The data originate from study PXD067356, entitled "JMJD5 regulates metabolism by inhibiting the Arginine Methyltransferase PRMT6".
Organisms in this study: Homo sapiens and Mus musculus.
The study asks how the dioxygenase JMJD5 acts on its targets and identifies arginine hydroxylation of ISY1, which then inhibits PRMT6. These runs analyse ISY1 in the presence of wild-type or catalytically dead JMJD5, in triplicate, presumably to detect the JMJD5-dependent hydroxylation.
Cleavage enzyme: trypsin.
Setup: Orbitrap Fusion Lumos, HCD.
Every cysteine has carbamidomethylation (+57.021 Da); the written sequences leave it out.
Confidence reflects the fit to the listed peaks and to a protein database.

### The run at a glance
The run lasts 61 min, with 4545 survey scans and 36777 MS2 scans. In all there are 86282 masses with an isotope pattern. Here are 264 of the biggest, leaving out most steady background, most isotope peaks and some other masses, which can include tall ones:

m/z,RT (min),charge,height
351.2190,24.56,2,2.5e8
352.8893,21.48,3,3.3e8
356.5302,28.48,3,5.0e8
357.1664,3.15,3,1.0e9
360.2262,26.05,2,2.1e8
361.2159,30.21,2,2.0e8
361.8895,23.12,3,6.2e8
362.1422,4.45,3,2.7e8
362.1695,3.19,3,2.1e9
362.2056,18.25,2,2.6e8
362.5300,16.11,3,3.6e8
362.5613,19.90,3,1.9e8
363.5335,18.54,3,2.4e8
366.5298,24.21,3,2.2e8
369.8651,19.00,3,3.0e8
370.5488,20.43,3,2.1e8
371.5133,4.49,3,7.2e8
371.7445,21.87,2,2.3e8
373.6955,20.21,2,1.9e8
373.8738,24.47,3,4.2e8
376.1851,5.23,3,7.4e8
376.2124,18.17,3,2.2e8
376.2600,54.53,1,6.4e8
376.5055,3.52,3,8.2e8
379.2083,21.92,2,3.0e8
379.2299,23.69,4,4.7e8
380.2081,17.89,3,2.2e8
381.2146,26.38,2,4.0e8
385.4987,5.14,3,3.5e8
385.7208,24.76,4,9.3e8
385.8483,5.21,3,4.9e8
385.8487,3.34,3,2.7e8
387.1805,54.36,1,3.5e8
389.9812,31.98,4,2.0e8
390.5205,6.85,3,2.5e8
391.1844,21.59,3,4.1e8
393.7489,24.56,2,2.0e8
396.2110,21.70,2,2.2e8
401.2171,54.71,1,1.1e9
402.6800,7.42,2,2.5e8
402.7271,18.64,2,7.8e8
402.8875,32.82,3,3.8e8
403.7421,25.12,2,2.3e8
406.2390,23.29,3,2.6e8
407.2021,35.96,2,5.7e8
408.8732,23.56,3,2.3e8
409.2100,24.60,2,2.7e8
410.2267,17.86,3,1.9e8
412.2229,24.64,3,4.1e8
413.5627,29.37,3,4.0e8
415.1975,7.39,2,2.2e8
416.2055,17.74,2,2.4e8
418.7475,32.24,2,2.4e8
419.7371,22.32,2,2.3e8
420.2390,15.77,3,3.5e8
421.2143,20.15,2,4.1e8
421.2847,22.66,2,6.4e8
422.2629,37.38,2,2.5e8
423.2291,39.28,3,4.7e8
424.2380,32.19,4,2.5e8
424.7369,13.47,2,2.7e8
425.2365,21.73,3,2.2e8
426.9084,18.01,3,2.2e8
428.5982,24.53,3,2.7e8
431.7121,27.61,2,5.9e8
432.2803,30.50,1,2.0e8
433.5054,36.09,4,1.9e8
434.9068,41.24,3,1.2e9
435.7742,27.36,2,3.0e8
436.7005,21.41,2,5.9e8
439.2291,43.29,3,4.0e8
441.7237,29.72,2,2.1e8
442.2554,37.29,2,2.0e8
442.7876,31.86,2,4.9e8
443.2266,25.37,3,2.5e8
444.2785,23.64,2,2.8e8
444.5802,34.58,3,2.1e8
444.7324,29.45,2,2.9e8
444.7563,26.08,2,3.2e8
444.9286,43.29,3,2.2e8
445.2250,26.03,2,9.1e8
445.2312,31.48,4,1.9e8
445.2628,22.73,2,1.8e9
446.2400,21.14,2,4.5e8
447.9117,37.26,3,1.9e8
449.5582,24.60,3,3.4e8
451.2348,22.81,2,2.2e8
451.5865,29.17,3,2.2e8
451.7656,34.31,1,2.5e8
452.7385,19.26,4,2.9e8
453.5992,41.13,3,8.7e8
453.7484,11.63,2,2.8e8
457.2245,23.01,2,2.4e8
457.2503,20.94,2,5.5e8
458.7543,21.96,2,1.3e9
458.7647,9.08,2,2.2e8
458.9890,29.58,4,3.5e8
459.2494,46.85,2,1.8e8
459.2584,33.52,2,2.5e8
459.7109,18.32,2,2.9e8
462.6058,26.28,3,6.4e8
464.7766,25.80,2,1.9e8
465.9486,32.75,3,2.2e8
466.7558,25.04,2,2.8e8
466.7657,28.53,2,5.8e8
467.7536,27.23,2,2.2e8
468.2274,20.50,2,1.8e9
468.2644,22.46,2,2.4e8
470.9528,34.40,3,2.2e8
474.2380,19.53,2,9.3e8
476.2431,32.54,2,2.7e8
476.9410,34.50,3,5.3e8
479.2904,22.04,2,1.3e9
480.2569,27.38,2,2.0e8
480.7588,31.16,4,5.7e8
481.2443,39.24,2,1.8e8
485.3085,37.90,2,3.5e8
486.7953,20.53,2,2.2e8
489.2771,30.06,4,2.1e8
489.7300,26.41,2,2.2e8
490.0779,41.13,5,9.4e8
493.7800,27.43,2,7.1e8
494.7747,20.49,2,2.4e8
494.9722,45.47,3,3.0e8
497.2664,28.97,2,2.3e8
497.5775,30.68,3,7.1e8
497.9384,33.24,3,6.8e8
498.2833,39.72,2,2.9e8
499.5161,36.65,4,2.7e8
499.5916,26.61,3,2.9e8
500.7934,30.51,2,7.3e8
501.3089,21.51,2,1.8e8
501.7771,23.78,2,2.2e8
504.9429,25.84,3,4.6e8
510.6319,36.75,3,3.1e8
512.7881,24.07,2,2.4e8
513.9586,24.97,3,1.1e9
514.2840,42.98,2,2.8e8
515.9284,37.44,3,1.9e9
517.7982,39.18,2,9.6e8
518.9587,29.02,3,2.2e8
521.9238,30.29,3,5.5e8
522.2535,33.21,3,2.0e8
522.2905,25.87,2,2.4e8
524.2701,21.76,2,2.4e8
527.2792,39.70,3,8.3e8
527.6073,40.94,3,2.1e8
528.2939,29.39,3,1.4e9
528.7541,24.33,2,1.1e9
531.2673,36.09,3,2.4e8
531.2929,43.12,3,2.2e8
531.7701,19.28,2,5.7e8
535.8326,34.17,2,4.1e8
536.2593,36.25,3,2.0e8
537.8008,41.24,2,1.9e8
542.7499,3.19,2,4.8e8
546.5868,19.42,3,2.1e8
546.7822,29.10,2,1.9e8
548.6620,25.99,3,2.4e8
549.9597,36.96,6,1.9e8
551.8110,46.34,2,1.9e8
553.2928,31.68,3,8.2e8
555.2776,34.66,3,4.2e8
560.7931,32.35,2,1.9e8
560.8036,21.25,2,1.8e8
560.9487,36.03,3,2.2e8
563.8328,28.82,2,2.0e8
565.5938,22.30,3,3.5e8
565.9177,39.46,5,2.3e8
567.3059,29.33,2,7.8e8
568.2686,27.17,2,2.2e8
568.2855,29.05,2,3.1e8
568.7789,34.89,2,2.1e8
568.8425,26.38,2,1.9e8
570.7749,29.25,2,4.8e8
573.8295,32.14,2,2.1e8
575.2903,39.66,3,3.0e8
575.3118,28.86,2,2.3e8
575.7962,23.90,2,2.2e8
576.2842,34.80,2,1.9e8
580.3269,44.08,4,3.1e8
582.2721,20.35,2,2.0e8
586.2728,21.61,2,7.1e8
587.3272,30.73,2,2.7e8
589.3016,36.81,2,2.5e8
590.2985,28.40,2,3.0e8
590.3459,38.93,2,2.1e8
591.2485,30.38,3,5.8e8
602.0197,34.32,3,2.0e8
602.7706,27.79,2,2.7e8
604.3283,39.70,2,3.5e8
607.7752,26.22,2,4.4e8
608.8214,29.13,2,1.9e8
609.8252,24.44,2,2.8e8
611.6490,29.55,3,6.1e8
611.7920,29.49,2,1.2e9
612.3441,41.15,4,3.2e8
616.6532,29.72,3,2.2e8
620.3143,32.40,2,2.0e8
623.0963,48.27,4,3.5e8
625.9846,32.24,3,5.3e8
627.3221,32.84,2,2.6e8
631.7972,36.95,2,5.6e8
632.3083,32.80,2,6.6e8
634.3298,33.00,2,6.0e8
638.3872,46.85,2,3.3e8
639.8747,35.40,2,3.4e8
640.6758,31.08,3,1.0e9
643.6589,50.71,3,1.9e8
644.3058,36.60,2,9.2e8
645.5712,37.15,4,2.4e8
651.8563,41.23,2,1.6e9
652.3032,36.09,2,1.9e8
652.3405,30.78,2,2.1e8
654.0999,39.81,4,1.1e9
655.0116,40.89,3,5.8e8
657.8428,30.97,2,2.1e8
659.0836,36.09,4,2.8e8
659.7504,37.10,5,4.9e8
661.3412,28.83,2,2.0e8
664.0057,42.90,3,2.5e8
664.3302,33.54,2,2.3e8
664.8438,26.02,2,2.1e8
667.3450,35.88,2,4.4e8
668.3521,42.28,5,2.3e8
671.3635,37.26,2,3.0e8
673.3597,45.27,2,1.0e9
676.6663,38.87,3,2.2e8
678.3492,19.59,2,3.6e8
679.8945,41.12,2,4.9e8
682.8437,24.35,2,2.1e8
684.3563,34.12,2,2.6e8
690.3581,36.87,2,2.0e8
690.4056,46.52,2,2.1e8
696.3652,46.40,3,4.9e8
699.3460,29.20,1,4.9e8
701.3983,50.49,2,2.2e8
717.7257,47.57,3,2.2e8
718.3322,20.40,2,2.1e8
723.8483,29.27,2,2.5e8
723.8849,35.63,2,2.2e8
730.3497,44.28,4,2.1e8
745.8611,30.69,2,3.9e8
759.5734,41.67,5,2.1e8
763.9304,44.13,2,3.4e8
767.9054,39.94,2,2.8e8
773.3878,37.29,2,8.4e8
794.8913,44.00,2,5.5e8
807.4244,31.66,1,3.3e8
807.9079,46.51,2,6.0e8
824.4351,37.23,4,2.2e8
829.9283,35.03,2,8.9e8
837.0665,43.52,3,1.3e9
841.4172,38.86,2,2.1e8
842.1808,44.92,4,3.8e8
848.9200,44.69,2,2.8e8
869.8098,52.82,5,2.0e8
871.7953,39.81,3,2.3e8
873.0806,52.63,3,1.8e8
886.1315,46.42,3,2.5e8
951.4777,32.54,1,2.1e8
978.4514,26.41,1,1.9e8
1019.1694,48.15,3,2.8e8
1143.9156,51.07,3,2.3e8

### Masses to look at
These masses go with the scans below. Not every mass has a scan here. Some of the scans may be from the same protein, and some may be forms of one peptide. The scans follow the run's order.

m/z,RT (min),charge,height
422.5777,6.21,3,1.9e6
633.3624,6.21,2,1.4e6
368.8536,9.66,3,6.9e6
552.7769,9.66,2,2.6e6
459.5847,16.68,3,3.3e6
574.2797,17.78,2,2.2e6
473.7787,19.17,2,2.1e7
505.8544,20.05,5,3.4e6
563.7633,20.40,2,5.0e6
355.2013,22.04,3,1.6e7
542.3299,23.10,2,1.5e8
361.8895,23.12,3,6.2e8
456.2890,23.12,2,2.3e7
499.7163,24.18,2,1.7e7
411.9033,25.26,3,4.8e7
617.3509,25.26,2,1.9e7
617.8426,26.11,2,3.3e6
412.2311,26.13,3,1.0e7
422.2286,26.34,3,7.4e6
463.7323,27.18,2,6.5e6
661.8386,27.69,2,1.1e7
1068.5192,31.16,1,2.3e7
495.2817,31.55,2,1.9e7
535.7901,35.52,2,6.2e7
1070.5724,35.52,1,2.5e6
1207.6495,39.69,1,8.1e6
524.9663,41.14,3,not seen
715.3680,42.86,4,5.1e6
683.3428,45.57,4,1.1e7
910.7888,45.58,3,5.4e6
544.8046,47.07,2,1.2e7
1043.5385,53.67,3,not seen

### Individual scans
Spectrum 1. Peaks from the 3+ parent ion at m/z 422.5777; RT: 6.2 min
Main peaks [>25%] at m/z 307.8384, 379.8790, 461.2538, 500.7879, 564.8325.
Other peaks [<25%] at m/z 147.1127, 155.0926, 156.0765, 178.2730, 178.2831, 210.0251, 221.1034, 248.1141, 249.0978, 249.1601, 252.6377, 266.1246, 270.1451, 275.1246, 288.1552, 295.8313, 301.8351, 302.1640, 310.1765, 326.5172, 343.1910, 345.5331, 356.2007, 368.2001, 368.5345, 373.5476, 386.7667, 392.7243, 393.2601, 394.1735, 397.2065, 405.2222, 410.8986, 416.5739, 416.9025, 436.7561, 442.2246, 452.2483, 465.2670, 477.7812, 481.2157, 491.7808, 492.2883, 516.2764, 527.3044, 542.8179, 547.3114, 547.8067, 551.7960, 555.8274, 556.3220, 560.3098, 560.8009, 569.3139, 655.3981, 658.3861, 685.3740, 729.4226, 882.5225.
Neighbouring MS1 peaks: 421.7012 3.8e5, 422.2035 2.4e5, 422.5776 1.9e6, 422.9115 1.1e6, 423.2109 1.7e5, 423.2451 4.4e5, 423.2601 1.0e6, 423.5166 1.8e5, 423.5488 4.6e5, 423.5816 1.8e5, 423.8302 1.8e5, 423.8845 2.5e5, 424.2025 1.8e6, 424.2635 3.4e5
Annotation: y1 = 147.1127, y7^2+ = 393.2601, y10^2+ = 564.8325, b2 = 266.1246, b4 = 481.2157, b10^2+ = 560.3098, y6-NH3 = 655.3981, y8-NH3 = 882.5225, y9-NH3^2+ = 492.2883, y10-H2O^2+ = 555.8274, y10-NH3^2+ = 556.3220, b2-H2O = 248.1141, b2-NH3 = 249.0978, b9-NH3^2+ = 516.2764, b10-NH3^2+ = 551.7960, parent-H2O^3+ = 416.5739, parent-NH3^3+ = 416.9025
Hits:
1. HQTNLARRAAK (90%)
Protein: Splicing factor 3A subunit 2 (SF3A2, Q15428)

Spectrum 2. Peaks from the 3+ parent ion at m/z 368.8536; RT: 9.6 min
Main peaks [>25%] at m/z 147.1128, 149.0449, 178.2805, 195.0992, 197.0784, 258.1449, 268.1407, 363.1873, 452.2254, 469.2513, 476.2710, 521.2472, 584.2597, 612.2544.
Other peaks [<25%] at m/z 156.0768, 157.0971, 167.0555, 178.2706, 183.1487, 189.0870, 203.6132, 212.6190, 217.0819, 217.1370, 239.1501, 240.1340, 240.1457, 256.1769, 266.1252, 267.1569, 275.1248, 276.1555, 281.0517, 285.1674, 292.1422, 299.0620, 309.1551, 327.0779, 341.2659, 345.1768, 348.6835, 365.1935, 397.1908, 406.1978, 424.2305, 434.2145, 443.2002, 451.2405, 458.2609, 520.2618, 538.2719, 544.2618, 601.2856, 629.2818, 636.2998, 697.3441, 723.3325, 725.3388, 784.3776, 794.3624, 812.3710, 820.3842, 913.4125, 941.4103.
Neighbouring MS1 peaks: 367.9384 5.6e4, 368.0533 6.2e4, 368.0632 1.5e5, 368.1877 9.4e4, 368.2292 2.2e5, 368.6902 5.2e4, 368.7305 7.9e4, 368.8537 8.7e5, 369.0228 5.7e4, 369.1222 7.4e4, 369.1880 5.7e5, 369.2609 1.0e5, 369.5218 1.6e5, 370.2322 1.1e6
Annotation: y1 = 147.1128, y2 = 276.1555, y3 = 363.1873, y4 = 476.2710, y5 = 636.2998, y6 = 723.3325, y7 = 820.3842, b2 = 285.1674, b4 = 469.2513, b5 = 629.2818, y2-H2O = 258.1449, y3-H2O = 345.1768, y4-H2O = 458.2609, b2-H2O = 267.1569, b2-NH3 = 268.1407, b3-NH3 = 365.1935, b4-H2O = 451.2405, b4-NH3 = 452.2254, b5-NH3 = 612.2544, b6-NH3 = 725.3388, b7-NH3 = 812.3710, b7-H2O^2+ = 406.1978, b8-NH3 = 941.4103, a5 = 601.2856, internal SE-CO = 189.0870, internal SE = 217.0819
Hits:
1. QRPSCLSEK (99%)
Protein: Eukaryotic translation initiation factor 4E transporter (EIF4ENIF1, Q9NRA8)

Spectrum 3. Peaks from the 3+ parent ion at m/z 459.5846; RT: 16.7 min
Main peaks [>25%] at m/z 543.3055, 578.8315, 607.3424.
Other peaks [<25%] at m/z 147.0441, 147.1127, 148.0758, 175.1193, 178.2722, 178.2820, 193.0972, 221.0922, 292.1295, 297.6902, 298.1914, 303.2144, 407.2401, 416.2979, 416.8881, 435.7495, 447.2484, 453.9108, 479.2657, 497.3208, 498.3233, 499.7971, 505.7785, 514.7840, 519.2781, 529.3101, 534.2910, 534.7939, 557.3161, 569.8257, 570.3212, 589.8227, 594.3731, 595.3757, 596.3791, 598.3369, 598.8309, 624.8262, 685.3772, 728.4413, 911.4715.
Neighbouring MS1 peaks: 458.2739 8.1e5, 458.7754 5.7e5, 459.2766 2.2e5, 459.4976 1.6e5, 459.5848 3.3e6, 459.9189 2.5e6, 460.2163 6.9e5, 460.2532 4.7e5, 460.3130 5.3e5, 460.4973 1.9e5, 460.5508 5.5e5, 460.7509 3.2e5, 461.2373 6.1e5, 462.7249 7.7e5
Annotation: y1 = 147.1127, y2 = 303.2144, y4 = 529.3101, y6 = 728.4413, y9^2+ = 499.7971, y11^2+ = 578.8315, y12^2+ = 607.3424, b2 = 221.0922, b3 = 292.1295, y10-NH3^2+ = 534.7939, y11-H2O^2+ = 569.8257, y11-NH3^2+ = 570.3212, y12-H2O^2+ = 598.3369, y12-NH3^2+ = 598.8309, a2 = 193.0972, parent-NH3^3+ = 453.9108
Hits:
1. YGASGGRAKPERK (99%)
Protein: Splicing factor, suppressor of white-apricot homolog (SFSWAP, Q12872)

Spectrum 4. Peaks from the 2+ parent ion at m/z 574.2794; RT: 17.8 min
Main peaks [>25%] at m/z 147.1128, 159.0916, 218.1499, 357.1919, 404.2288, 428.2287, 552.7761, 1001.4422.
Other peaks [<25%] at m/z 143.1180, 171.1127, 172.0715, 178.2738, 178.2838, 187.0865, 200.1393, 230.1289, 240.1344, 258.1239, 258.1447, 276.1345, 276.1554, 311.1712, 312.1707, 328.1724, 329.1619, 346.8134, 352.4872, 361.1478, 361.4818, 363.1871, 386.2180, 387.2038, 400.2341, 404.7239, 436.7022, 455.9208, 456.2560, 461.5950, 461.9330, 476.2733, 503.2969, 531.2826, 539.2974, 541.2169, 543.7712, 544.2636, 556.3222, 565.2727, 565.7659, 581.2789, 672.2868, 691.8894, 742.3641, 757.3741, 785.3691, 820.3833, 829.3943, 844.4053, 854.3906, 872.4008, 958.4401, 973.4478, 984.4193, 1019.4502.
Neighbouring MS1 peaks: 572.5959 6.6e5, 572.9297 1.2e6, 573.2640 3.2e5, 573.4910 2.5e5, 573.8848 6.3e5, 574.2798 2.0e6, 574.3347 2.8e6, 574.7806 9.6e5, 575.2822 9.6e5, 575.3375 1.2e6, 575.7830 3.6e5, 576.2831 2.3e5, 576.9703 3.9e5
Against scan 2, this peptide measures about 43.01 Da heavier. Recurring here: that scan's y1, y2, y3, y4 and y7. Shifted by that mass: scan 2's b2 to 328.1724, b5 to 672.2868.
Annotation: y1 = 147.1128, y2 = 276.1554, y3 = 363.1871, y4 = 476.2733, y7 = 820.3833, b1 = 172.0715, b2 = 328.1724, b5 = 672.2868, b6 = 785.3691, b7 = 872.4008, b7^2+ = 436.7022, b8 = 1001.4422, y2-H2O = 258.1447, y4-NH3^2+ = 230.1289, b7-H2O = 854.3906, b8-NH3 = 984.4193, a6 = 757.3741, a7 = 844.4053, a8 = 973.4478, parent-H2O^2+ = 565.2727, parent-NH3^2+ = 565.7659
Hits:
1. (+43.01)-QRPSCLSEK (85%)
2. other (15%)
Protein: Eukaryotic translation initiation factor 4E transporter (EIF4ENIF1, Q9NRA8)

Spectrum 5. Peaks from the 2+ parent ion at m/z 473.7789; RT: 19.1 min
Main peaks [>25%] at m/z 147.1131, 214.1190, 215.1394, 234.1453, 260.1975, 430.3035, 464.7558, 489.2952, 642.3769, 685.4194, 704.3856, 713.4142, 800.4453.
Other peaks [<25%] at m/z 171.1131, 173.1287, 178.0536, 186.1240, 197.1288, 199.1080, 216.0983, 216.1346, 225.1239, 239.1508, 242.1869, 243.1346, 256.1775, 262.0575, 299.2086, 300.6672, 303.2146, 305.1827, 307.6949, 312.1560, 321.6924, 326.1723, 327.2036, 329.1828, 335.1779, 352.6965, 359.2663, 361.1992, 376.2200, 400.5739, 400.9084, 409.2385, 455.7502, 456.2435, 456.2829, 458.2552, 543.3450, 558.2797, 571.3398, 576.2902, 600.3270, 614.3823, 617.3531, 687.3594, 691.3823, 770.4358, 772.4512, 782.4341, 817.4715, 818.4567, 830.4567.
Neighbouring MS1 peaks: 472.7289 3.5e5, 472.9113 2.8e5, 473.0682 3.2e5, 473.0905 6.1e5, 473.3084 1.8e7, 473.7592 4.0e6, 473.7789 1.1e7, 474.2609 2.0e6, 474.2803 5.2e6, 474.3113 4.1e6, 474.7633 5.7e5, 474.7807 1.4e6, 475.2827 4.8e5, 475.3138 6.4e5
Annotation: y1 = 147.1131, y2 = 234.1453, y3 = 305.1827, y4 = 376.2200, y7 = 691.3823, b2 = 256.1775, b4 = 458.2552, b5 = 571.3398, b6 = 642.3769, b6^2+ = 321.6924, b7 = 713.4142, b8 = 800.4453, y2-H2O = 216.1346, y8-NH3 = 830.4567, b2-NH3 = 239.1508, b8-H2O = 782.4341, a5 = 543.3450, a6 = 614.3823, a7 = 685.4194, a8 = 772.4512
Hits:
1. VRAMLAASK (99%)
Protein: Splicing factor, suppressor of white-apricot homolog (SFSWAP, Q12872)

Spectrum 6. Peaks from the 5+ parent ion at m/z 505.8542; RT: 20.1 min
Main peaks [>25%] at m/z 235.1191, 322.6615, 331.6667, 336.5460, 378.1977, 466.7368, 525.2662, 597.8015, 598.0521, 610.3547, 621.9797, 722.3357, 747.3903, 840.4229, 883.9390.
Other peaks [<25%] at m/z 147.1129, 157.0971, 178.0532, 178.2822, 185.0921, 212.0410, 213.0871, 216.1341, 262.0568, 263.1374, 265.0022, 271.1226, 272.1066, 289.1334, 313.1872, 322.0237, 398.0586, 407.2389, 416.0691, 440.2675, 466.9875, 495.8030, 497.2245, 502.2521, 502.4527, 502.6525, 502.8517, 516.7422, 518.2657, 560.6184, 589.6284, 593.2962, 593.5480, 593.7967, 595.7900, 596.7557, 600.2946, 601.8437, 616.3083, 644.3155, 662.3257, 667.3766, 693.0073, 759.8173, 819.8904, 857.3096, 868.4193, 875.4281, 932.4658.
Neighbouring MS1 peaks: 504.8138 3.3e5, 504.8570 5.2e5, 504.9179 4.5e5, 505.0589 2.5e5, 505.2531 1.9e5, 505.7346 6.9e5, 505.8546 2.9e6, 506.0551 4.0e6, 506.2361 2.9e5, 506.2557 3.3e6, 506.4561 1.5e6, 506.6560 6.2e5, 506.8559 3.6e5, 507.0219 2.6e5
Annotation: y1 = 147.1129, y8^3+ = 336.5460, y10^2+ = 610.3547, y10^3+ = 407.2389, y11^2+ = 667.3766, y12^2+ = 747.3903, y14^2+ = 840.4229, y14^3+ = 560.6184, y15^2+ = 883.9390, y15^3+ = 589.6284, y16^2+ = 932.4658, y16^3+ = 621.9797, b2 = 235.1191, b6 = 662.3257, b6^2+ = 331.6667, b10^2+ = 516.7422, b11^2+ = 596.7557, b14^2+ = 759.8173, y8-NH3^2+ = 495.8030, y10-NH3^2+ = 601.8437, y15-NH3^2+ = 875.4281, b6-H2O = 644.3155, b6-H2O^2+ = 322.6615, parent-H2O^5+ = 502.2521, parent-NH3^5+ = 502.4527, internal PS-CO = 157.0971, internal PS = 185.0921, internal PD = 213.0871, internal SK = 216.1341, internal PSK = 313.1872, internal PSKPD = 525.2662, parent-NH3^5+ isotope = 502.6525, parent-NH3^5+ 2nd isotope = 502.8517
Hits:
1. HPSKPDPSGECNPDLRLRGHQK (90%)
Protein: Histone-binding protein RBBP4 (RBBP4, Q09028)

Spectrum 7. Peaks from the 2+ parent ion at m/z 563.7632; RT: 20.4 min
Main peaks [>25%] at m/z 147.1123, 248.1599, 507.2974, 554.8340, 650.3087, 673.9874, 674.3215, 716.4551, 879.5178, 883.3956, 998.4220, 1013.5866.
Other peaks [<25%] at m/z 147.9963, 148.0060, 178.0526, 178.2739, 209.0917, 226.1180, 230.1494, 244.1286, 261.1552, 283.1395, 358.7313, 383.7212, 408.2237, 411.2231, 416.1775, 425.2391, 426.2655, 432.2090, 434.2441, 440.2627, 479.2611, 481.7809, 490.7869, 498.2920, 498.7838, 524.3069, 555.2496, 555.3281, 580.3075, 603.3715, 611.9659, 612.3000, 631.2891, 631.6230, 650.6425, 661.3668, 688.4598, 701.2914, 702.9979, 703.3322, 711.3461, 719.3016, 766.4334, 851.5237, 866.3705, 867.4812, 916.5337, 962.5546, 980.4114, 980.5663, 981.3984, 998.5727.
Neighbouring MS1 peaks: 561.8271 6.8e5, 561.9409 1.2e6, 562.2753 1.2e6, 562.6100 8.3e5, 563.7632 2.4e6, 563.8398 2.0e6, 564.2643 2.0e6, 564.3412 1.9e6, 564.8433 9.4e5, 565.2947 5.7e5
Annotation: y1 = 147.1123, y2 = 261.1552, y3 = 408.2237, y4 = 479.2611, y5 = 580.3075, y6 = 711.3461, y8 = 883.3956, y9 = 998.4220, b2 = 244.1286, b4 = 416.1775, b7 = 719.3016, b8 = 866.3705, b9 = 980.4114, y9-NH3 = 981.3984, b2-H2O = 226.1180, b3-H2O = 283.1395, b7-H2O = 701.2914, parent-NH3^2+ = 555.2496
Hits:
1. KDGDMTAFNK (99%)
Protein: Eukaryotic translation initiation factor 4E transporter (EIF4ENIF1, Q9NRA8)

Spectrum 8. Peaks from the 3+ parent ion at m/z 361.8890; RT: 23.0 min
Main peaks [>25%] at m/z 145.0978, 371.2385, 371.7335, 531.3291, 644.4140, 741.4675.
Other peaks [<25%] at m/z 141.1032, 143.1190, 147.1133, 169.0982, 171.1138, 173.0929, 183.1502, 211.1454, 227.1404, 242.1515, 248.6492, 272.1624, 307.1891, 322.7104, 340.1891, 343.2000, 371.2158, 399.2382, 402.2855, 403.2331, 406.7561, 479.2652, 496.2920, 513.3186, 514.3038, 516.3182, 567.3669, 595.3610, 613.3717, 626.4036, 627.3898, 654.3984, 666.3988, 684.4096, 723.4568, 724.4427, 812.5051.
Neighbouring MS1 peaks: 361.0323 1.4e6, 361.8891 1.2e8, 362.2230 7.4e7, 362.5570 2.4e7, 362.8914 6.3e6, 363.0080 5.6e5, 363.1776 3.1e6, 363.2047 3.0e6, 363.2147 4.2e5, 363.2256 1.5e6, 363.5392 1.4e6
Annotation: y1 = 147.1133, y3 = 402.2855, y4 = 531.3291, y5 = 644.4140, y5^2+ = 322.7104, y6 = 741.4675, y6^2+ = 371.2385, y7 = 812.5051, y7^2+ = 406.7561, b2 = 173.0929, b3 = 272.1624, b4 = 343.2000, y4-H2O = 513.3186, y4-NH3 = 514.3038, y5-H2O = 626.4036, y5-NH3 = 627.3898, y6-H2O = 723.4568, y6-NH3 = 724.4427, a2 = 145.0978, internal AP-CO = 141.1032, internal AV-CO = 143.1190, internal AP = 169.0982, internal AV = 171.1138, internal PI-CO = 183.1502, internal PI = 211.1454, internal AVA = 242.1515, internal PIE = 340.1891, internal IER = 399.2382, internal PIER = 496.2920, internal PIERV = 595.3610
Hits:
1. TAVAPIERVK (99%)
Protein: ADP/ATP translocase 2 (SLC25A5, P05141) (or a close relative)

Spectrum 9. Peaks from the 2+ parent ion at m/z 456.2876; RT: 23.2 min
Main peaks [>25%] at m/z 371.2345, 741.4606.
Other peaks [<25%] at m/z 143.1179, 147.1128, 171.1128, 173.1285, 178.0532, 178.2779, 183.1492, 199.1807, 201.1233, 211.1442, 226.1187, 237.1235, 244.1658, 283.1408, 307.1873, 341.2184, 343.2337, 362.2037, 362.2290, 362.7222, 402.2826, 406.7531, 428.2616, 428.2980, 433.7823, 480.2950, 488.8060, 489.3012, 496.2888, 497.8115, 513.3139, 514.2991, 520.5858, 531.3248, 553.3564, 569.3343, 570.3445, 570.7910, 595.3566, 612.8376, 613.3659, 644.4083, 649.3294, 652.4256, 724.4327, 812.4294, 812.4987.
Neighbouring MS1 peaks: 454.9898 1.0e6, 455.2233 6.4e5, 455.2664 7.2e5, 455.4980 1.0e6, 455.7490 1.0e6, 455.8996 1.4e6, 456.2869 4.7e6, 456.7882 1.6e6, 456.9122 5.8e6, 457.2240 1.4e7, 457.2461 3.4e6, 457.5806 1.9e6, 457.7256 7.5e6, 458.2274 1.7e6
Relative to scan 8, the neutral mass is about 172.08 Da lighter. The two peak together, so the shorter may have broken off the longer in the ion source. Recurring here: scan 8's y1, y3, y4, y5, y6, y6^2+, y7 and y7^2+. Shifted by that mass: that scan's b4 to 171.1128 (b2 here).
Annotation: y1 = 147.1128, y3 = 402.2826, y4 = 531.3248, y5 = 644.4083, y6 = 741.4606, y6^2+ = 371.2345, y7 = 812.4987, y7^2+ = 406.7531, b2 = 171.1128, y4-H2O = 513.3139, y4-NH3 = 514.2991, y6-NH3 = 724.4327, y6-H2O^2+ = 362.2290, y6-NH3^2+ = 362.7222, a2 = 143.1179, internal PI-CO = 183.1492, internal PI = 211.1442, internal PIER = 496.2888, internal PIERV = 595.3566
Hits:
1. VAPIERVK (99%)
Protein: ADP/ATP translocase 2 (SLC25A5, P05141) (or a close relative)

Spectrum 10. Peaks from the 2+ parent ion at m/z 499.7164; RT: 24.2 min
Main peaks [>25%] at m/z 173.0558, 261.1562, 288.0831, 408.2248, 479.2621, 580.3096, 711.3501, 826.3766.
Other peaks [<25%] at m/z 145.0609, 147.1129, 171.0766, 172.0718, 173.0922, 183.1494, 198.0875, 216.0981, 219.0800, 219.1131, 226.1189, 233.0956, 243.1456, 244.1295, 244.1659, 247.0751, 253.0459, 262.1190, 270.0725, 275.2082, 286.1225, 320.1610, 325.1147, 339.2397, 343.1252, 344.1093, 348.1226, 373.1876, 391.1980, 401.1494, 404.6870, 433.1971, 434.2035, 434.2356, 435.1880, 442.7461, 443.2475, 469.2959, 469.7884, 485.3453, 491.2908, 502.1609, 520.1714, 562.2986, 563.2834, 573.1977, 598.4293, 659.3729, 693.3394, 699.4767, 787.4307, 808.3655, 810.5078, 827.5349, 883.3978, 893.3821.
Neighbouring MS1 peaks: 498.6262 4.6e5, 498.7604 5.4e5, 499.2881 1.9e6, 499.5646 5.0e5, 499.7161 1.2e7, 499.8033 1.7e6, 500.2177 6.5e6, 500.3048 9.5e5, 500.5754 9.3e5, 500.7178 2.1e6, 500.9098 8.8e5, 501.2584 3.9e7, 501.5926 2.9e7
Against scan 7, this peptide measures about 128.09 Da lighter. Shared peaks include scan 7's y1, y2, y3, y4, y5, y6 and y8. Shifted by that mass: that scan's b4 to 288.0831 (b3 here).
Annotation: y1 = 147.1129, y2 = 261.1562, y3 = 408.2248, y4 = 479.2621, y5 = 580.3096, y6 = 711.3501, y7 = 826.3766, y8 = 883.3978, b2 = 173.0558, b3 = 288.0831, b5 = 520.1714, y2-H2O = 243.1456, y2-NH3 = 244.1295, y3-NH3 = 391.1980, y5-H2O = 562.2986, y5-NH3 = 563.2834, y6-H2O = 693.3394, y7-H2O = 808.3655, y7-H2O^2+ = 404.6870, y8-H2O^2+ = 433.1971, b3-H2O = 270.0725, b5-H2O = 502.1609, b6-H2O = 573.1977, a2 = 145.0609, internal TA = 173.0922, internal DM-CO = 219.0800, internal AF = 219.1131, internal MT = 233.0956, internal DM = 247.0751, internal FN = 262.1190, internal TAF = 320.1610, internal DMT = 348.1226, internal TAFN = 434.2035
Hits:
1. DGDMTAFNK (99%)
Protein: Eukaryotic translation initiation factor 4E transporter (EIF4ENIF1, Q9NRA8)

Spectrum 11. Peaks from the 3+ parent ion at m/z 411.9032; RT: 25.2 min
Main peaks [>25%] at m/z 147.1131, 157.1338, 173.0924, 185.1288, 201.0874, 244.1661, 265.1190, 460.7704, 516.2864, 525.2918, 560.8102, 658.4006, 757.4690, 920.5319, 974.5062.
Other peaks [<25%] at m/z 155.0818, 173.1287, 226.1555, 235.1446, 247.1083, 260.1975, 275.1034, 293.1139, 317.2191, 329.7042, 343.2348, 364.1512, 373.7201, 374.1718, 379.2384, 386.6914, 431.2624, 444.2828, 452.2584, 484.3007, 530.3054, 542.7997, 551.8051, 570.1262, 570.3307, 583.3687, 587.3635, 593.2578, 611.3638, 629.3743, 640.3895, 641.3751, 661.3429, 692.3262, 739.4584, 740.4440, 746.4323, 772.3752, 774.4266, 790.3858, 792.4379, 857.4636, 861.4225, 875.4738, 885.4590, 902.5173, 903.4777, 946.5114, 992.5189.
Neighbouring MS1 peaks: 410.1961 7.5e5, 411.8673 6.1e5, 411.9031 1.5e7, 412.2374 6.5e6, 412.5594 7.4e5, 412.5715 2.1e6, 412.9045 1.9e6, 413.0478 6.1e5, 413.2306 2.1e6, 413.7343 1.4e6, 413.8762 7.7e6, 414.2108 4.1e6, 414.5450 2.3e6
Annotation: y1 = 147.1131, y2 = 260.1975, y3 = 317.2191, y4 = 431.2624, y5 = 587.3635, y6 = 658.4006, y6^2+ = 329.7042, y7 = 757.4690, y7^2+ = 379.2384, y8 = 920.5319, y8^2+ = 460.7704, y9^2+ = 525.2918, y10^2+ = 560.8102, b2 = 185.1288, b9 = 974.5062, y6-NH3 = 641.3751, y7-NH3 = 740.4440, y8-NH3^2+ = 452.2584, y9-H2O^2+ = 516.2864, y10-H2O^2+ = 551.8051, a2 = 157.1338, a9 = 946.5114, internal AE-CO = 173.0924, internal AE = 201.0874, internal EY-CO = 265.1190, internal EY-H2O = 275.1034, internal EY = 293.1139, internal AEY = 364.1512
Hits:
1. LAEYVARNGLK (99%)
Protein: Splicing factor, suppressor of white-apricot homolog (SFSWAP, Q12872)

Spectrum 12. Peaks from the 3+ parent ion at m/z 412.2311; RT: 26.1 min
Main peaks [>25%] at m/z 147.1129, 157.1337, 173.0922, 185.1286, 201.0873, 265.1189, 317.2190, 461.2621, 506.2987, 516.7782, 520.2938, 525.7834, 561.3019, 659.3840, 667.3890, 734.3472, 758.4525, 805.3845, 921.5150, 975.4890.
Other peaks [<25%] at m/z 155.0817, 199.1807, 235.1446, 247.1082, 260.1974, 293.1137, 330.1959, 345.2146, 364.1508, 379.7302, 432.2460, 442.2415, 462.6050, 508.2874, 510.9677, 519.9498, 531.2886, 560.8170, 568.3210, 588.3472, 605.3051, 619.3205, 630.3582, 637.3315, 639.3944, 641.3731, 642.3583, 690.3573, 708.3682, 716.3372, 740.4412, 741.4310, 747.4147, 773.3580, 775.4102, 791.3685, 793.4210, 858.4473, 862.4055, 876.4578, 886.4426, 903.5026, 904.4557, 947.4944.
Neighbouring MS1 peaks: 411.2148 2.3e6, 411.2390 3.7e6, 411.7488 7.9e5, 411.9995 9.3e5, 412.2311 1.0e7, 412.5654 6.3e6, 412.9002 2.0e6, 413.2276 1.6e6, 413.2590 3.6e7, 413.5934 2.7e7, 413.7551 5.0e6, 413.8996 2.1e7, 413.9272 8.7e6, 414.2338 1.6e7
Compared with scan 11, the neutral mass is about 0.98 Da heavier. The peaks in common include that scan's b2, y1, y2 and y3. Moved by the same mass, divided by the ion's charge: that scan's b9 to 975.4890, y4 to 432.2460, y5 to 588.3472, y6 to 659.3840, y6^2+ to 330.1959.
Annotation: y1 = 147.1129, y2 = 260.1974, y3 = 317.2190, y4 = 432.2460, y5 = 588.3472, y6 = 659.3840, y6^2+ = 330.1959, y7 = 758.4525, y7^2+ = 379.7302, y8 = 921.5150, y8^2+ = 461.2621, y9^2+ = 525.7834, y10^2+ = 561.3019, b2 = 185.1286, b9 = 975.4890, y6-NH3 = 642.3583, y7-NH3 = 741.4310, y9-H2O^2+ = 516.7782, a2 = 157.1337, a9 = 947.4944, internal AE-CO = 173.0922, internal AE = 201.0873, internal EY-CO = 265.1189, internal EY = 293.1137, internal AEY = 364.1508, internal VARN(+0.98) = 442.2415
Hits:
1. LAEYVARN(+0.98)GLK (98%)
Protein: Splicing factor, suppressor of white-apricot homolog (SFSWAP, Q12872)

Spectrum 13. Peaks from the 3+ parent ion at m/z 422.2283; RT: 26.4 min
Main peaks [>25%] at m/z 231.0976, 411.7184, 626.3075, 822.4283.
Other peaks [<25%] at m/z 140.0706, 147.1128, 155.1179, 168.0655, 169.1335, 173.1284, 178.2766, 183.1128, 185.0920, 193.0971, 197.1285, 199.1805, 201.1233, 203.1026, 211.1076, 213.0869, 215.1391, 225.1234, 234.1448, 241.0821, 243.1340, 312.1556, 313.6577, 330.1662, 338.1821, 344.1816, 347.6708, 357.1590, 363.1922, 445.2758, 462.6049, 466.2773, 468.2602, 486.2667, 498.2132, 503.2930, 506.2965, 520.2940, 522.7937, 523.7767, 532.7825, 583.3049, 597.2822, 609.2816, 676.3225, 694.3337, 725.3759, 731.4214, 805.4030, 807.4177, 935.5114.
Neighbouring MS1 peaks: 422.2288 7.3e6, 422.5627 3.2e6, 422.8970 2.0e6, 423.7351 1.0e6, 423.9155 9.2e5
Annotation: y1 = 147.1128, y3 = 466.2773, y4 = 626.3075, y4^2+ = 313.6577, y5 = 725.3759, y5^2+ = 363.1922, y6 = 822.4283, y6^2+ = 411.7184, y7 = 935.5114, y7^2+ = 468.2602, y8^2+ = 532.7825, y9^2+ = 583.3049, b2 = 201.1233, b3 = 330.1662, y4-NH3 = 609.2816, y6-NH3 = 805.4030, y8-H2O^2+ = 523.7767, b2-H2O = 183.1128, b3-H2O = 312.1556, a2 = 173.1284, internal PV-CO = 169.1335, internal PV = 197.1285, internal TE-CO = 203.1026, internal TE-H2O = 213.0869, internal EI-CO = 215.1391, internal EI-H2O = 225.1234, internal TE = 231.0976, internal EI = 243.1340, internal TEI = 344.1816, internal PVC = 357.1590, internal PVCYR = 676.3225
Hits:
1. VTEIPVCYRK (99%)
Protein: Leucine-rich repeat and calponin homology domain-containing protein 2 (LRCH2, Q5VUJ6)

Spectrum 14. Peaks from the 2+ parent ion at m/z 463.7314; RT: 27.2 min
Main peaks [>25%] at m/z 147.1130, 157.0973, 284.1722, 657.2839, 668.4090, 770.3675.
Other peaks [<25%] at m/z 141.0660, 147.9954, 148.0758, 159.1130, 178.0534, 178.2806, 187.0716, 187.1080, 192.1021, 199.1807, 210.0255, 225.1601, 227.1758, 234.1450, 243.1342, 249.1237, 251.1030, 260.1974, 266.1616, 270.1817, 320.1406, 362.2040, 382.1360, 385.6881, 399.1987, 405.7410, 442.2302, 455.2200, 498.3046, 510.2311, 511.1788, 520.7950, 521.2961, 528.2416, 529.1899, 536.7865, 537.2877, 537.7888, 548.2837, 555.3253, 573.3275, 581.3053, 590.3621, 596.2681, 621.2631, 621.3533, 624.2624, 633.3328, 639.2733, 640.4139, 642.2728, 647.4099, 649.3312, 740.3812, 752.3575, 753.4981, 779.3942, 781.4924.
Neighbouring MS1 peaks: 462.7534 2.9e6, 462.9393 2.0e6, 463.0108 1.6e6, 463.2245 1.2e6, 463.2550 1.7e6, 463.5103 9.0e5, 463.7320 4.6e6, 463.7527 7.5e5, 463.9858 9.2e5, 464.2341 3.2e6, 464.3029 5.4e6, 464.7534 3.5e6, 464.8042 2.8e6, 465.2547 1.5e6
Annotation: y1 = 147.1130, y2 = 284.1722, y3 = 399.1987, y4 = 528.2416, y5 = 657.2839, y6 = 770.3675, y6^2+ = 385.6881, b1 = 157.0973, b2 = 270.1817, y2-H2O = 266.1616, y4-H2O = 510.2311, y5-H2O = 639.2733, y5-H2O^2+ = 320.1406, y6-H2O = 752.3575, parent-NH3^2+ = 455.2200, internal LE = 243.1342, internal EDH = 382.1360, internal EEDH = 511.1788
Hits:
1. (+43.01)-ILEEDHK (85%)
2. other (15%)
Protein: Eukaryotic translation initiation factor 4E transporter (EIF4ENIF1, Q9NRA8)

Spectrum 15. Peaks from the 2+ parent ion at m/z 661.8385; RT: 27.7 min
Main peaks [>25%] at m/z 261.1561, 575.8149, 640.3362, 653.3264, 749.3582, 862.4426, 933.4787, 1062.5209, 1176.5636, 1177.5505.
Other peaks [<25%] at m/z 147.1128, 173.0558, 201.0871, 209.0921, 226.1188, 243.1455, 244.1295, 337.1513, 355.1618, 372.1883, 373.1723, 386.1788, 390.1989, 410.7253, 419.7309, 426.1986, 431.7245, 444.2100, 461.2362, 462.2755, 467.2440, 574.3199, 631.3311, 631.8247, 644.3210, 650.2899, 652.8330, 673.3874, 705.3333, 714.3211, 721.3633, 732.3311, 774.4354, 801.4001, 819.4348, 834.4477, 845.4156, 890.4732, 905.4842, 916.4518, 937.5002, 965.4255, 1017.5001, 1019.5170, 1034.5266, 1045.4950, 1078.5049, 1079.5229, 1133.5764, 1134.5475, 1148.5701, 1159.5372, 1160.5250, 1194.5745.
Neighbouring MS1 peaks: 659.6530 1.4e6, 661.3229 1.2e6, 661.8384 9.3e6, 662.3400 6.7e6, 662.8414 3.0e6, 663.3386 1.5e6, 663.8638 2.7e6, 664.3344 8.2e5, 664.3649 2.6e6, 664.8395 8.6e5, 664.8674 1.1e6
Annotation: y1 = 147.1128, y2 = 261.1561, y3 = 390.1989, y4 = 461.2362, y5 = 574.3199, y6 = 673.3874, y7 = 774.4354, y8 = 937.5002, y10^2+ = 575.8149, b1 = 173.0558, b3 = 386.1788, b5 = 650.2899, b6 = 749.3582, b7 = 862.4426, b7^2+ = 431.7245, b8 = 933.4787, b8^2+ = 467.2440, b9 = 1062.5209, b10 = 1176.5636, y2-H2O = 243.1455, y2-NH3 = 244.1295, y3-H2O = 372.1883, y3-NH3 = 373.1723, y4-NH3 = 444.2100, b6-NH3 = 732.3311, b7-NH3 = 845.4156, b8-NH3 = 916.4518, b9-NH3 = 1045.4950, b10-NH3 = 1159.5372, a6 = 721.3633, a7 = 834.4477, a8 = 905.4842, a9 = 1034.5266, a10 = 1148.5701, parent-H2O^2+ = 652.8330, parent-NH3^2+ = 653.3264, internal AE = 201.0871
Hits:
1. (+43.01)-EGRYTVLAENK (85%)
2. other (15%)
Protein: Splicing factor, suppressor of white-apricot homolog (SFSWAP, Q12872)

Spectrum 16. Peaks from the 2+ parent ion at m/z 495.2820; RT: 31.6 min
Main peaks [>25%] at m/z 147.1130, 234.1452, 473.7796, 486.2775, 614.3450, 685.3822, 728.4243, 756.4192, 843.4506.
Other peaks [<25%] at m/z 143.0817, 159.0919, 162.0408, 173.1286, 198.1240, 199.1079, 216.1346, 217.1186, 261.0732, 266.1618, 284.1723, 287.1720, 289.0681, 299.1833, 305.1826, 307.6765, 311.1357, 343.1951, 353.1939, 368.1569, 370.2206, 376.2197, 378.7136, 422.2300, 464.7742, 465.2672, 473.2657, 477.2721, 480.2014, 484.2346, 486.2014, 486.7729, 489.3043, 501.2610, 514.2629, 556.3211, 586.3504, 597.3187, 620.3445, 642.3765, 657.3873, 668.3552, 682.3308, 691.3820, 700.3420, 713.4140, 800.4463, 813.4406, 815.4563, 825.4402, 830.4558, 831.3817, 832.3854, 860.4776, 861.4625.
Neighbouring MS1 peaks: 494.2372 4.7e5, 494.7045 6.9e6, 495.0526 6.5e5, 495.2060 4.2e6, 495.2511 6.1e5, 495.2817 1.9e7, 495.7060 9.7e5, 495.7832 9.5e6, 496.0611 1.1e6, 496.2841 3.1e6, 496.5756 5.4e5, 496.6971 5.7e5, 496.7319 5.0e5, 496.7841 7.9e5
Compared with scan 5, the neutral mass is about 43.01 Da heavier. Recurring here: scan 5's y1, y2, y3, y4 and y7. Shifted by that mass, divided by the ion's charge: that scan's b2 to 299.1833, b4 to 501.2610, b5 to 614.3450, b6 to 685.3822, b6^2+ to 343.1951.
Annotation: y1 = 147.1130, y2 = 234.1452, y3 = 305.1826, y4 = 376.2197, y5 = 489.3043, y6 = 620.3445, y7 = 691.3820, b1 = 143.0817, b2 = 299.1833, b3 = 370.2206, b4 = 501.2610, b5 = 614.3450, b5^2+ = 307.6765, b6 = 685.3822, b6^2+ = 343.1951, b7 = 756.4192, b7^2+ = 378.7136, b8 = 843.4506, b8^2+ = 422.2300, y2-H2O = 216.1346, y2-NH3 = 217.1186, y3-H2O = 287.1720, y8-NH3 = 830.4558, b3-NH3 = 353.1939, b4-NH3 = 484.2346, b5-NH3 = 597.3187, b6-NH3 = 668.3552, b8-H2O = 825.4402, a4 = 473.2657, a5 = 586.3504, a6 = 657.3873, a7 = 728.4243, a8 = 815.4563, parent-H2O^2+ = 486.2775, parent-NH3^2+ = 486.7729
Hits:
1. (+43.01)-VRAMLAASK (85%)
2. other (15%)
Protein: Splicing factor, suppressor of white-apricot homolog (SFSWAP, Q12872)

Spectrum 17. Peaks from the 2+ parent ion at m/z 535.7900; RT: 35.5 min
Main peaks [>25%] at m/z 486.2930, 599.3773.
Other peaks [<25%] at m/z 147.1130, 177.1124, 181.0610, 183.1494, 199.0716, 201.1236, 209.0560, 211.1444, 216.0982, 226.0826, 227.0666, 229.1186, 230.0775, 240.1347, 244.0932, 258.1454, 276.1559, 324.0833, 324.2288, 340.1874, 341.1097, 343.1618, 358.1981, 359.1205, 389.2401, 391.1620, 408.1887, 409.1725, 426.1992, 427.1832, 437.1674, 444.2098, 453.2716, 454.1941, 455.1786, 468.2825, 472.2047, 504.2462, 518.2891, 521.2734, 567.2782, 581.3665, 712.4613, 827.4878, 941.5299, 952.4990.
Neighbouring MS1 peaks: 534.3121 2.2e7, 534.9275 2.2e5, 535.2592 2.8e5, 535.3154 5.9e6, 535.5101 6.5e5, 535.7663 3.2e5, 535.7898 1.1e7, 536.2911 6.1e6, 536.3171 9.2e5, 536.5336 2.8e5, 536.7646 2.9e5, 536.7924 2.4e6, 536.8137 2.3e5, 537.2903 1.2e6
Annotation: y1 = 147.1130, y2 = 276.1559, y3 = 389.2401, y4 = 486.2930, y5 = 599.3773, y6 = 712.4613, y7 = 827.4878, y8 = 941.5299, b2 = 244.0932, b3 = 359.1205, b4 = 472.2047, y2-H2O = 258.1454, y4-H2O = 468.2825, y5-H2O = 581.3665, b2-H2O = 226.0826, b2-NH3 = 227.0666, b3-H2O = 341.1097, b4-H2O = 454.1941, b4-NH3 = 455.1786, b5-H2O = 567.2782, a2 = 216.0982, a4 = 444.2098, internal LP-CO = 183.1494, internal DL-CO = 201.1236, internal LP = 211.1444, internal DL = 229.1186, internal ND = 230.0775, internal LLP = 324.2288, internal PLE = 340.1874, internal NDL = 343.1618, internal LPLE = 453.2716
Hits:
1. ENDLLPLEK (99%)
Protein: Splicing factor, suppressor of white-apricot homolog (SFSWAP, Q12872)

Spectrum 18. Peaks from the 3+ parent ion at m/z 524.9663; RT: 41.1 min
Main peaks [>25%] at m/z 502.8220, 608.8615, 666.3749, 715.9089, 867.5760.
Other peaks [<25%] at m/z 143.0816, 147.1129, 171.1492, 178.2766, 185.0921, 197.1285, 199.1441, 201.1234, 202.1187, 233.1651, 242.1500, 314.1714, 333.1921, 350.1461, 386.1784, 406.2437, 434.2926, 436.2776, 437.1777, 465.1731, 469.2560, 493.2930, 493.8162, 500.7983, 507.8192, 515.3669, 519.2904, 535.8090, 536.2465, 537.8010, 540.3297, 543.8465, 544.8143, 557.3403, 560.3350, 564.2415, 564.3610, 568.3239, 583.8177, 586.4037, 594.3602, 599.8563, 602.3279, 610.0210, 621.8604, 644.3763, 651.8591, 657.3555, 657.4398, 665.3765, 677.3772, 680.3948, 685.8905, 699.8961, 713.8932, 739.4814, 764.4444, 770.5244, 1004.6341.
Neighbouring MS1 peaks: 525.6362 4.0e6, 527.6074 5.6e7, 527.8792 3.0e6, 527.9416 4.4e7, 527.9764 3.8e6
Annotation: y1 = 147.1129, y4 = 515.3669, y5 = 586.4037, y6 = 657.4398, y7 = 770.5244, y8 = 867.5760, y8^2+ = 434.2926, y9 = 1004.6341, y9^2+ = 502.8220, y10^2+ = 560.3350, y11^2+ = 608.8615, y11^3+ = 406.2437, y12^2+ = 666.3749, y13^2+ = 715.9089, b1 = 143.0816, b2 = 242.1500, b13^2+ = 713.8932, y11-H2O^2+ = 599.8563, parent-NH3^3+ = 519.2904, internal PDH = 350.1461, internal DPDH = 465.1731
Hits:
1. (+43.01)-VVDPDHPLAALVRK (85%)
2. other (15%)
Protein: Splicing factor, suppressor of white-apricot homolog (SFSWAP, Q12872)

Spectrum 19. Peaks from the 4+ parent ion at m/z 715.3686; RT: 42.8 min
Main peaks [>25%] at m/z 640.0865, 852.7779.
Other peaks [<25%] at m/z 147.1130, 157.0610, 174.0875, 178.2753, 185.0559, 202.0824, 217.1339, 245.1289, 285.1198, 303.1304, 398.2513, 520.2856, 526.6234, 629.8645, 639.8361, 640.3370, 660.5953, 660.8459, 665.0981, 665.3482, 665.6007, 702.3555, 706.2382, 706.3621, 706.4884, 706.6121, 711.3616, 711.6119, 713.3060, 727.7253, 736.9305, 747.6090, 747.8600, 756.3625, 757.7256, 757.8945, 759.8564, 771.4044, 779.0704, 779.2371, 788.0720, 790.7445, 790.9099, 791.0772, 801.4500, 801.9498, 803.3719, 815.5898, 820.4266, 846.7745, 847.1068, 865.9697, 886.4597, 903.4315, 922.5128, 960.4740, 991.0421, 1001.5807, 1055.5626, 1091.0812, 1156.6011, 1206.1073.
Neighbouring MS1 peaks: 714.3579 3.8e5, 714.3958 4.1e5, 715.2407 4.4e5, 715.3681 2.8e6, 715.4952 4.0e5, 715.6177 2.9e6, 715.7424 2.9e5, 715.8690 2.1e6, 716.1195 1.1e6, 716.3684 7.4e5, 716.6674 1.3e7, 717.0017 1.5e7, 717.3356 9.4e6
Annotation: y1 = 147.1130, y8 = 1001.5807, y11^2+ = 629.8645, y13^2+ = 736.9305, y14^2+ = 801.4500, y15^2+ = 865.9697, y16^2+ = 922.5128, y17^2+ = 991.0421, y18^2+ = 1055.5626, y19^2+ = 1091.0812, y19^3+ = 727.7253, y20^2+ = 1156.6011, y20^3+ = 771.4044, y21^3+ = 820.4266, y22^3+ = 852.7779, y22^4+ = 639.8361, y23^3+ = 886.4597, y23^4+ = 665.0981, b2 = 202.0824, b3 = 303.1304, b2-NH3 = 185.0559, b3-H2O = 285.1198, a2 = 174.0875, internal PF-CO = 217.1339, internal PF = 245.1289, internal RQL = 398.2513, internal PFMAEH = 713.3060, y22^4+ isotope = 640.0865, y22^4+ 2nd isotope = 640.3370, y23^4+ isotope = 665.3482, y23^4+ 2nd isotope = 665.6007, y14^2+ isotope = 801.9498
Hits:
1. NSTPFMAEHLEETLSAVTNNRQLKK (99%)
Protein: Eukaryotic translation initiation factor 4E transporter (EIF4ENIF1, Q9NRA8)

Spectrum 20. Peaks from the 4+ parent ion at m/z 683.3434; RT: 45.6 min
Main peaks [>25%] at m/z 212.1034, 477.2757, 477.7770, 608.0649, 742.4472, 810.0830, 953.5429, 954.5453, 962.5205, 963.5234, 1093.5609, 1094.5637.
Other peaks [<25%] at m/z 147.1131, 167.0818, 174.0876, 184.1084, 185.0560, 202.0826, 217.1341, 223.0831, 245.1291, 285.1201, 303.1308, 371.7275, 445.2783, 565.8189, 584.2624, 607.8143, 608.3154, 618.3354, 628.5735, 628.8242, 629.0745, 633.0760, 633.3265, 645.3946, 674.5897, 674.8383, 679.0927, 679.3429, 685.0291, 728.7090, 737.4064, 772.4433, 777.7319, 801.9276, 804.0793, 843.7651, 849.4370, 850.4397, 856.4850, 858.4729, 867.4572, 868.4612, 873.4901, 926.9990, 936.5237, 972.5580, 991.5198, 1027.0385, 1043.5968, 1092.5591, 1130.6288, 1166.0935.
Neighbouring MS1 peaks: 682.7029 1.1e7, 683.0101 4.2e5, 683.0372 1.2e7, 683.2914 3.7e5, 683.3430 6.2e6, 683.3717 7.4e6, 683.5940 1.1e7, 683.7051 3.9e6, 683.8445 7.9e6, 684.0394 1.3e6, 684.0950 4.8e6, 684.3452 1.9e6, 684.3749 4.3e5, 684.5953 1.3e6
Compared with scan 19, the neutral mass is about 128.10 Da lighter. Shared peaks include that scan's b2, b3 and y1. Shifted by that mass, divided by the ion's charge: that scan's y8 to 873.4901 (y7 here), y11^2+ to 565.8189 (y10^2+ here), y14^2+ to 737.4064 (y13^2+ here), y15^2+ to 801.9276 (y14^2+ here), y16^2+ to 858.4729 (y15^2+ here).
Annotation: y1 = 147.1131, y6 = 772.4433, y7 = 873.4901, y8 = 972.5580, y9 = 1043.5968, y10 = 1130.6288, y10^2+ = 565.8189, y13^2+ = 737.4064, y14^2+ = 801.9276, y15^2+ = 858.4729, y16^2+ = 926.9990, y16^3+ = 618.3354, y17^2+ = 991.5198, y18^2+ = 1027.0385, y18^3+ = 685.0291, y19^2+ = 1092.5591, y19^3+ = 728.7090, y20^2+ = 1166.0935, y20^3+ = 777.7319, y21^3+ = 810.0830, y21^4+ = 607.8143, y22^3+ = 843.7651, y22^4+ = 633.0760, b2 = 202.0826, b3 = 303.1308, y8-H2O = 954.5453, y8-H2O^2+ = 477.7770, b2-NH3 = 185.0560, b3-H2O = 285.1201, a2 = 174.0876, parent-NH3^4+ = 679.0927, internal PF-CO = 217.1341, internal PF = 245.1291, y21^4+ isotope = 608.0649, y21^4+ 2nd isotope = 608.3154, y22^4+ isotope = 633.3265, parent-NH3^4+ isotope = 679.3429
Hits:
1. NSTPFMAEHLEETLSAVTNNRQLK (99%)
Protein: Eukaryotic translation initiation factor 4E transporter (EIF4ENIF1, Q9NRA8)
Likely also present: KLESYLDLMPNPSLAQVK, charge 3, m/z 682.70; its peaks: y4 = 445.2783, y6 = 645.3946, y7 = 742.4472, b7 = 849.4370, y8 = 856.4850, y9 = 953.5429, b8 = 962.5205, b9 = 1093.5609

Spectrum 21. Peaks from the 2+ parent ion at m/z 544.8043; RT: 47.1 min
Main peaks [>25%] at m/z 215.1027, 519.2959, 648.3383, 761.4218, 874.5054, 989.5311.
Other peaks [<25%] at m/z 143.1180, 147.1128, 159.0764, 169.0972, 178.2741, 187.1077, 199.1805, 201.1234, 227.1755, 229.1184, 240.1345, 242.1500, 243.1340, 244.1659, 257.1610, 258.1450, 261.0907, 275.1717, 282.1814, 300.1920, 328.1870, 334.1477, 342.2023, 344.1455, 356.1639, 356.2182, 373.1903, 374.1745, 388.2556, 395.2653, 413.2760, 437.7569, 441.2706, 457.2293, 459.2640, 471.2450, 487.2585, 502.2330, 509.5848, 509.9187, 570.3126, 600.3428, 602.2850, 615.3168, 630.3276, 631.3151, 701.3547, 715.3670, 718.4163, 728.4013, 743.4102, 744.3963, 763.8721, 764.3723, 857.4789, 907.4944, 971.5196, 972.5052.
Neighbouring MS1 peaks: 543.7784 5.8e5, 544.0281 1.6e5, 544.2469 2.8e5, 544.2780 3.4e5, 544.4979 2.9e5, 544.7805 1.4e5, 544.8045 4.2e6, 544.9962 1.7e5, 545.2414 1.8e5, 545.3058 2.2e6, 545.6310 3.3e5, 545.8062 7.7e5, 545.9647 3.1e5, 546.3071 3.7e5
Annotation: y1 = 147.1128, y2 = 275.1717, y3 = 388.2556, y4 = 519.2959, y5 = 648.3383, y6 = 761.4218, y7 = 874.5054, y7^2+ = 437.7569, y8 = 989.5311, b2 = 215.1027, b3 = 328.1870, b4 = 441.2706, b5 = 570.3126, b6 = 701.3547, y2-H2O = 257.1610, y2-NH3 = 258.1450, y5-H2O = 630.3276, y5-NH3 = 631.3151, y6-H2O = 743.4102, y6-NH3 = 744.3963, y7-NH3 = 857.4789, y8-H2O = 971.5196, y8-NH3 = 972.5052, a2 = 187.1077, a3 = 300.1920, a4 = 413.2760, internal IL-CO = 199.1805, internal DI-CO = 201.1234, internal IL = 227.1755, internal DI = 229.1184, internal LQ = 242.1500, internal LE = 243.1340, internal EM = 261.0907, internal DIL = 342.2023, internal LEM-H2O = 356.1639, internal ILE = 356.2182, internal MLQ = 373.1903, internal LEM = 374.1745, internal DILE = 471.2450, internal ILEM = 487.2585, internal EMLQ = 502.2330
Hits:
1. VDILEMLQK (99%)
Protein: Eukaryotic translation initiation factor 4E transporter (EIF4ENIF1, Q9NRA8)

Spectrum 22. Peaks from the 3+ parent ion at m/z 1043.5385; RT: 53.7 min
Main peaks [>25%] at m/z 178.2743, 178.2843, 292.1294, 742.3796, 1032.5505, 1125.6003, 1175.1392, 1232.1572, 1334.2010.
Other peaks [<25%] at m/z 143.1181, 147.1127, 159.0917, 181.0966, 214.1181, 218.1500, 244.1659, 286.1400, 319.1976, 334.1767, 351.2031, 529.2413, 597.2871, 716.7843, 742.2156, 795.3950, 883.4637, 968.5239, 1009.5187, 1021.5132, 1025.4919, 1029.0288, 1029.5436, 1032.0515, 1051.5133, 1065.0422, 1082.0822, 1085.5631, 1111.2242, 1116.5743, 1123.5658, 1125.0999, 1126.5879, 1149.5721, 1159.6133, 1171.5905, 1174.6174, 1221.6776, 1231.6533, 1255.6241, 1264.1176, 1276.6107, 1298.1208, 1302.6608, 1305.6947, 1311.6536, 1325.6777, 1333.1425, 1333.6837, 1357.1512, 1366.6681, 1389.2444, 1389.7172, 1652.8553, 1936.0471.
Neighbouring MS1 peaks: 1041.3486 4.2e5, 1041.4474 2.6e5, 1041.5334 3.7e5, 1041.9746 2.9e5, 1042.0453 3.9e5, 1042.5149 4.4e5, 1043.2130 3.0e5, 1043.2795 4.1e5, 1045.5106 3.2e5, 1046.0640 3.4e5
Annotation: none made
Hits: unidentified

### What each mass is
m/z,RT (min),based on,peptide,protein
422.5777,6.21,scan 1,HQTNLARRAAK,SF3A2
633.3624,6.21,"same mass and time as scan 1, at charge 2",HQTNLARRAAK,SF3A2
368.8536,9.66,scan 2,QRPSCLSEK,EIF4ENIF1
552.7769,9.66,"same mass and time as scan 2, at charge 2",QRPSCLSEK,EIF4ENIF1
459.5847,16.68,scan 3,YGASGGRAKPERK,SFSWAP
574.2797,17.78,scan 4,(+43.01)-QRPSCLSEK,EIF4ENIF1
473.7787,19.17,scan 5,VRAMLAASK,SFSWAP
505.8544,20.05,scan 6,HPSKPDPSGECNPDLRLRGHQK,RBBP4
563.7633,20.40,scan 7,KDGDMTAFNK,EIF4ENIF1
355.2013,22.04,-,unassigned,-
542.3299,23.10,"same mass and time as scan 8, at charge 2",TAVAPIERVK,SLC25A5 (or a close relative)
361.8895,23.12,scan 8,TAVAPIERVK,SLC25A5 (or a close relative)
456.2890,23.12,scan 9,VAPIERVK,SLC25A5 (or a close relative)
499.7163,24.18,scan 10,DGDMTAFNK,EIF4ENIF1
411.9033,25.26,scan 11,LAEYVARNGLK,SFSWAP
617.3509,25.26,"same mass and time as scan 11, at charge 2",LAEYVARNGLK,SFSWAP
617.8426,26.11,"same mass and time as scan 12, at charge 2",LAEYVARN(+0.98)GLK,SFSWAP
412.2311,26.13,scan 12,LAEYVARN(+0.98)GLK,SFSWAP
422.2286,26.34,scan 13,VTEIPVCYRK,LRCH2
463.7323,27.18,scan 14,(+43.01)-ILEEDHK,EIF4ENIF1
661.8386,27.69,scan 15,(+43.01)-EGRYTVLAENK,SFSWAP
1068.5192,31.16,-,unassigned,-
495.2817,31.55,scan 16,(+43.01)-VRAMLAASK,SFSWAP
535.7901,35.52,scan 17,ENDLLPLEK,SFSWAP
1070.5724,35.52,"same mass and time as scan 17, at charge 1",ENDLLPLEK,SFSWAP
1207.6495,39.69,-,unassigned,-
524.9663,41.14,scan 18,(+43.01)-VVDPDHPLAALVRK,SFSWAP
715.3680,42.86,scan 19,NSTPFMAEHLEETLSAVTNNRQLKK,EIF4ENIF1
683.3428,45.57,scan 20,NSTPFMAEHLEETLSAVTNNRQLK,EIF4ENIF1
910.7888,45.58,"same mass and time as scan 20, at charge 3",NSTPFMAEHLEETLSAVTNNRQLK,EIF4ENIF1
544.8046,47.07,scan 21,VDILEMLQK,EIF4ENIF1
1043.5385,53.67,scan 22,unassigned,-

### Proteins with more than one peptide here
- Scans 2, 4, 7, 10, 14, 19, 20 and 21: 7 peptides of Eukaryotic translation initiation factor 4E transporter (EIF4ENIF1, Q9NRA8). These scans cover residues 46-54, 242-248, 396-404 and 453-486 of its 985 residues.
- Scans 3, 5, 11, 12, 15, 16, 17 and 18: 6 peptides of Splicing factor, suppressor of white-apricot homolog (SFSWAP, Q12872). These scans cover residues 2-14, 262-272, 319-332, 463-473, 587-595 and 936-944 of its 951 residues.
- Scans 8 and 9: 2 peptides of ADP/ATP translocase 2 (SLC25A5, P05141). These scans cover residues 24-33 of its 298 residues. Each could also come from a close relative.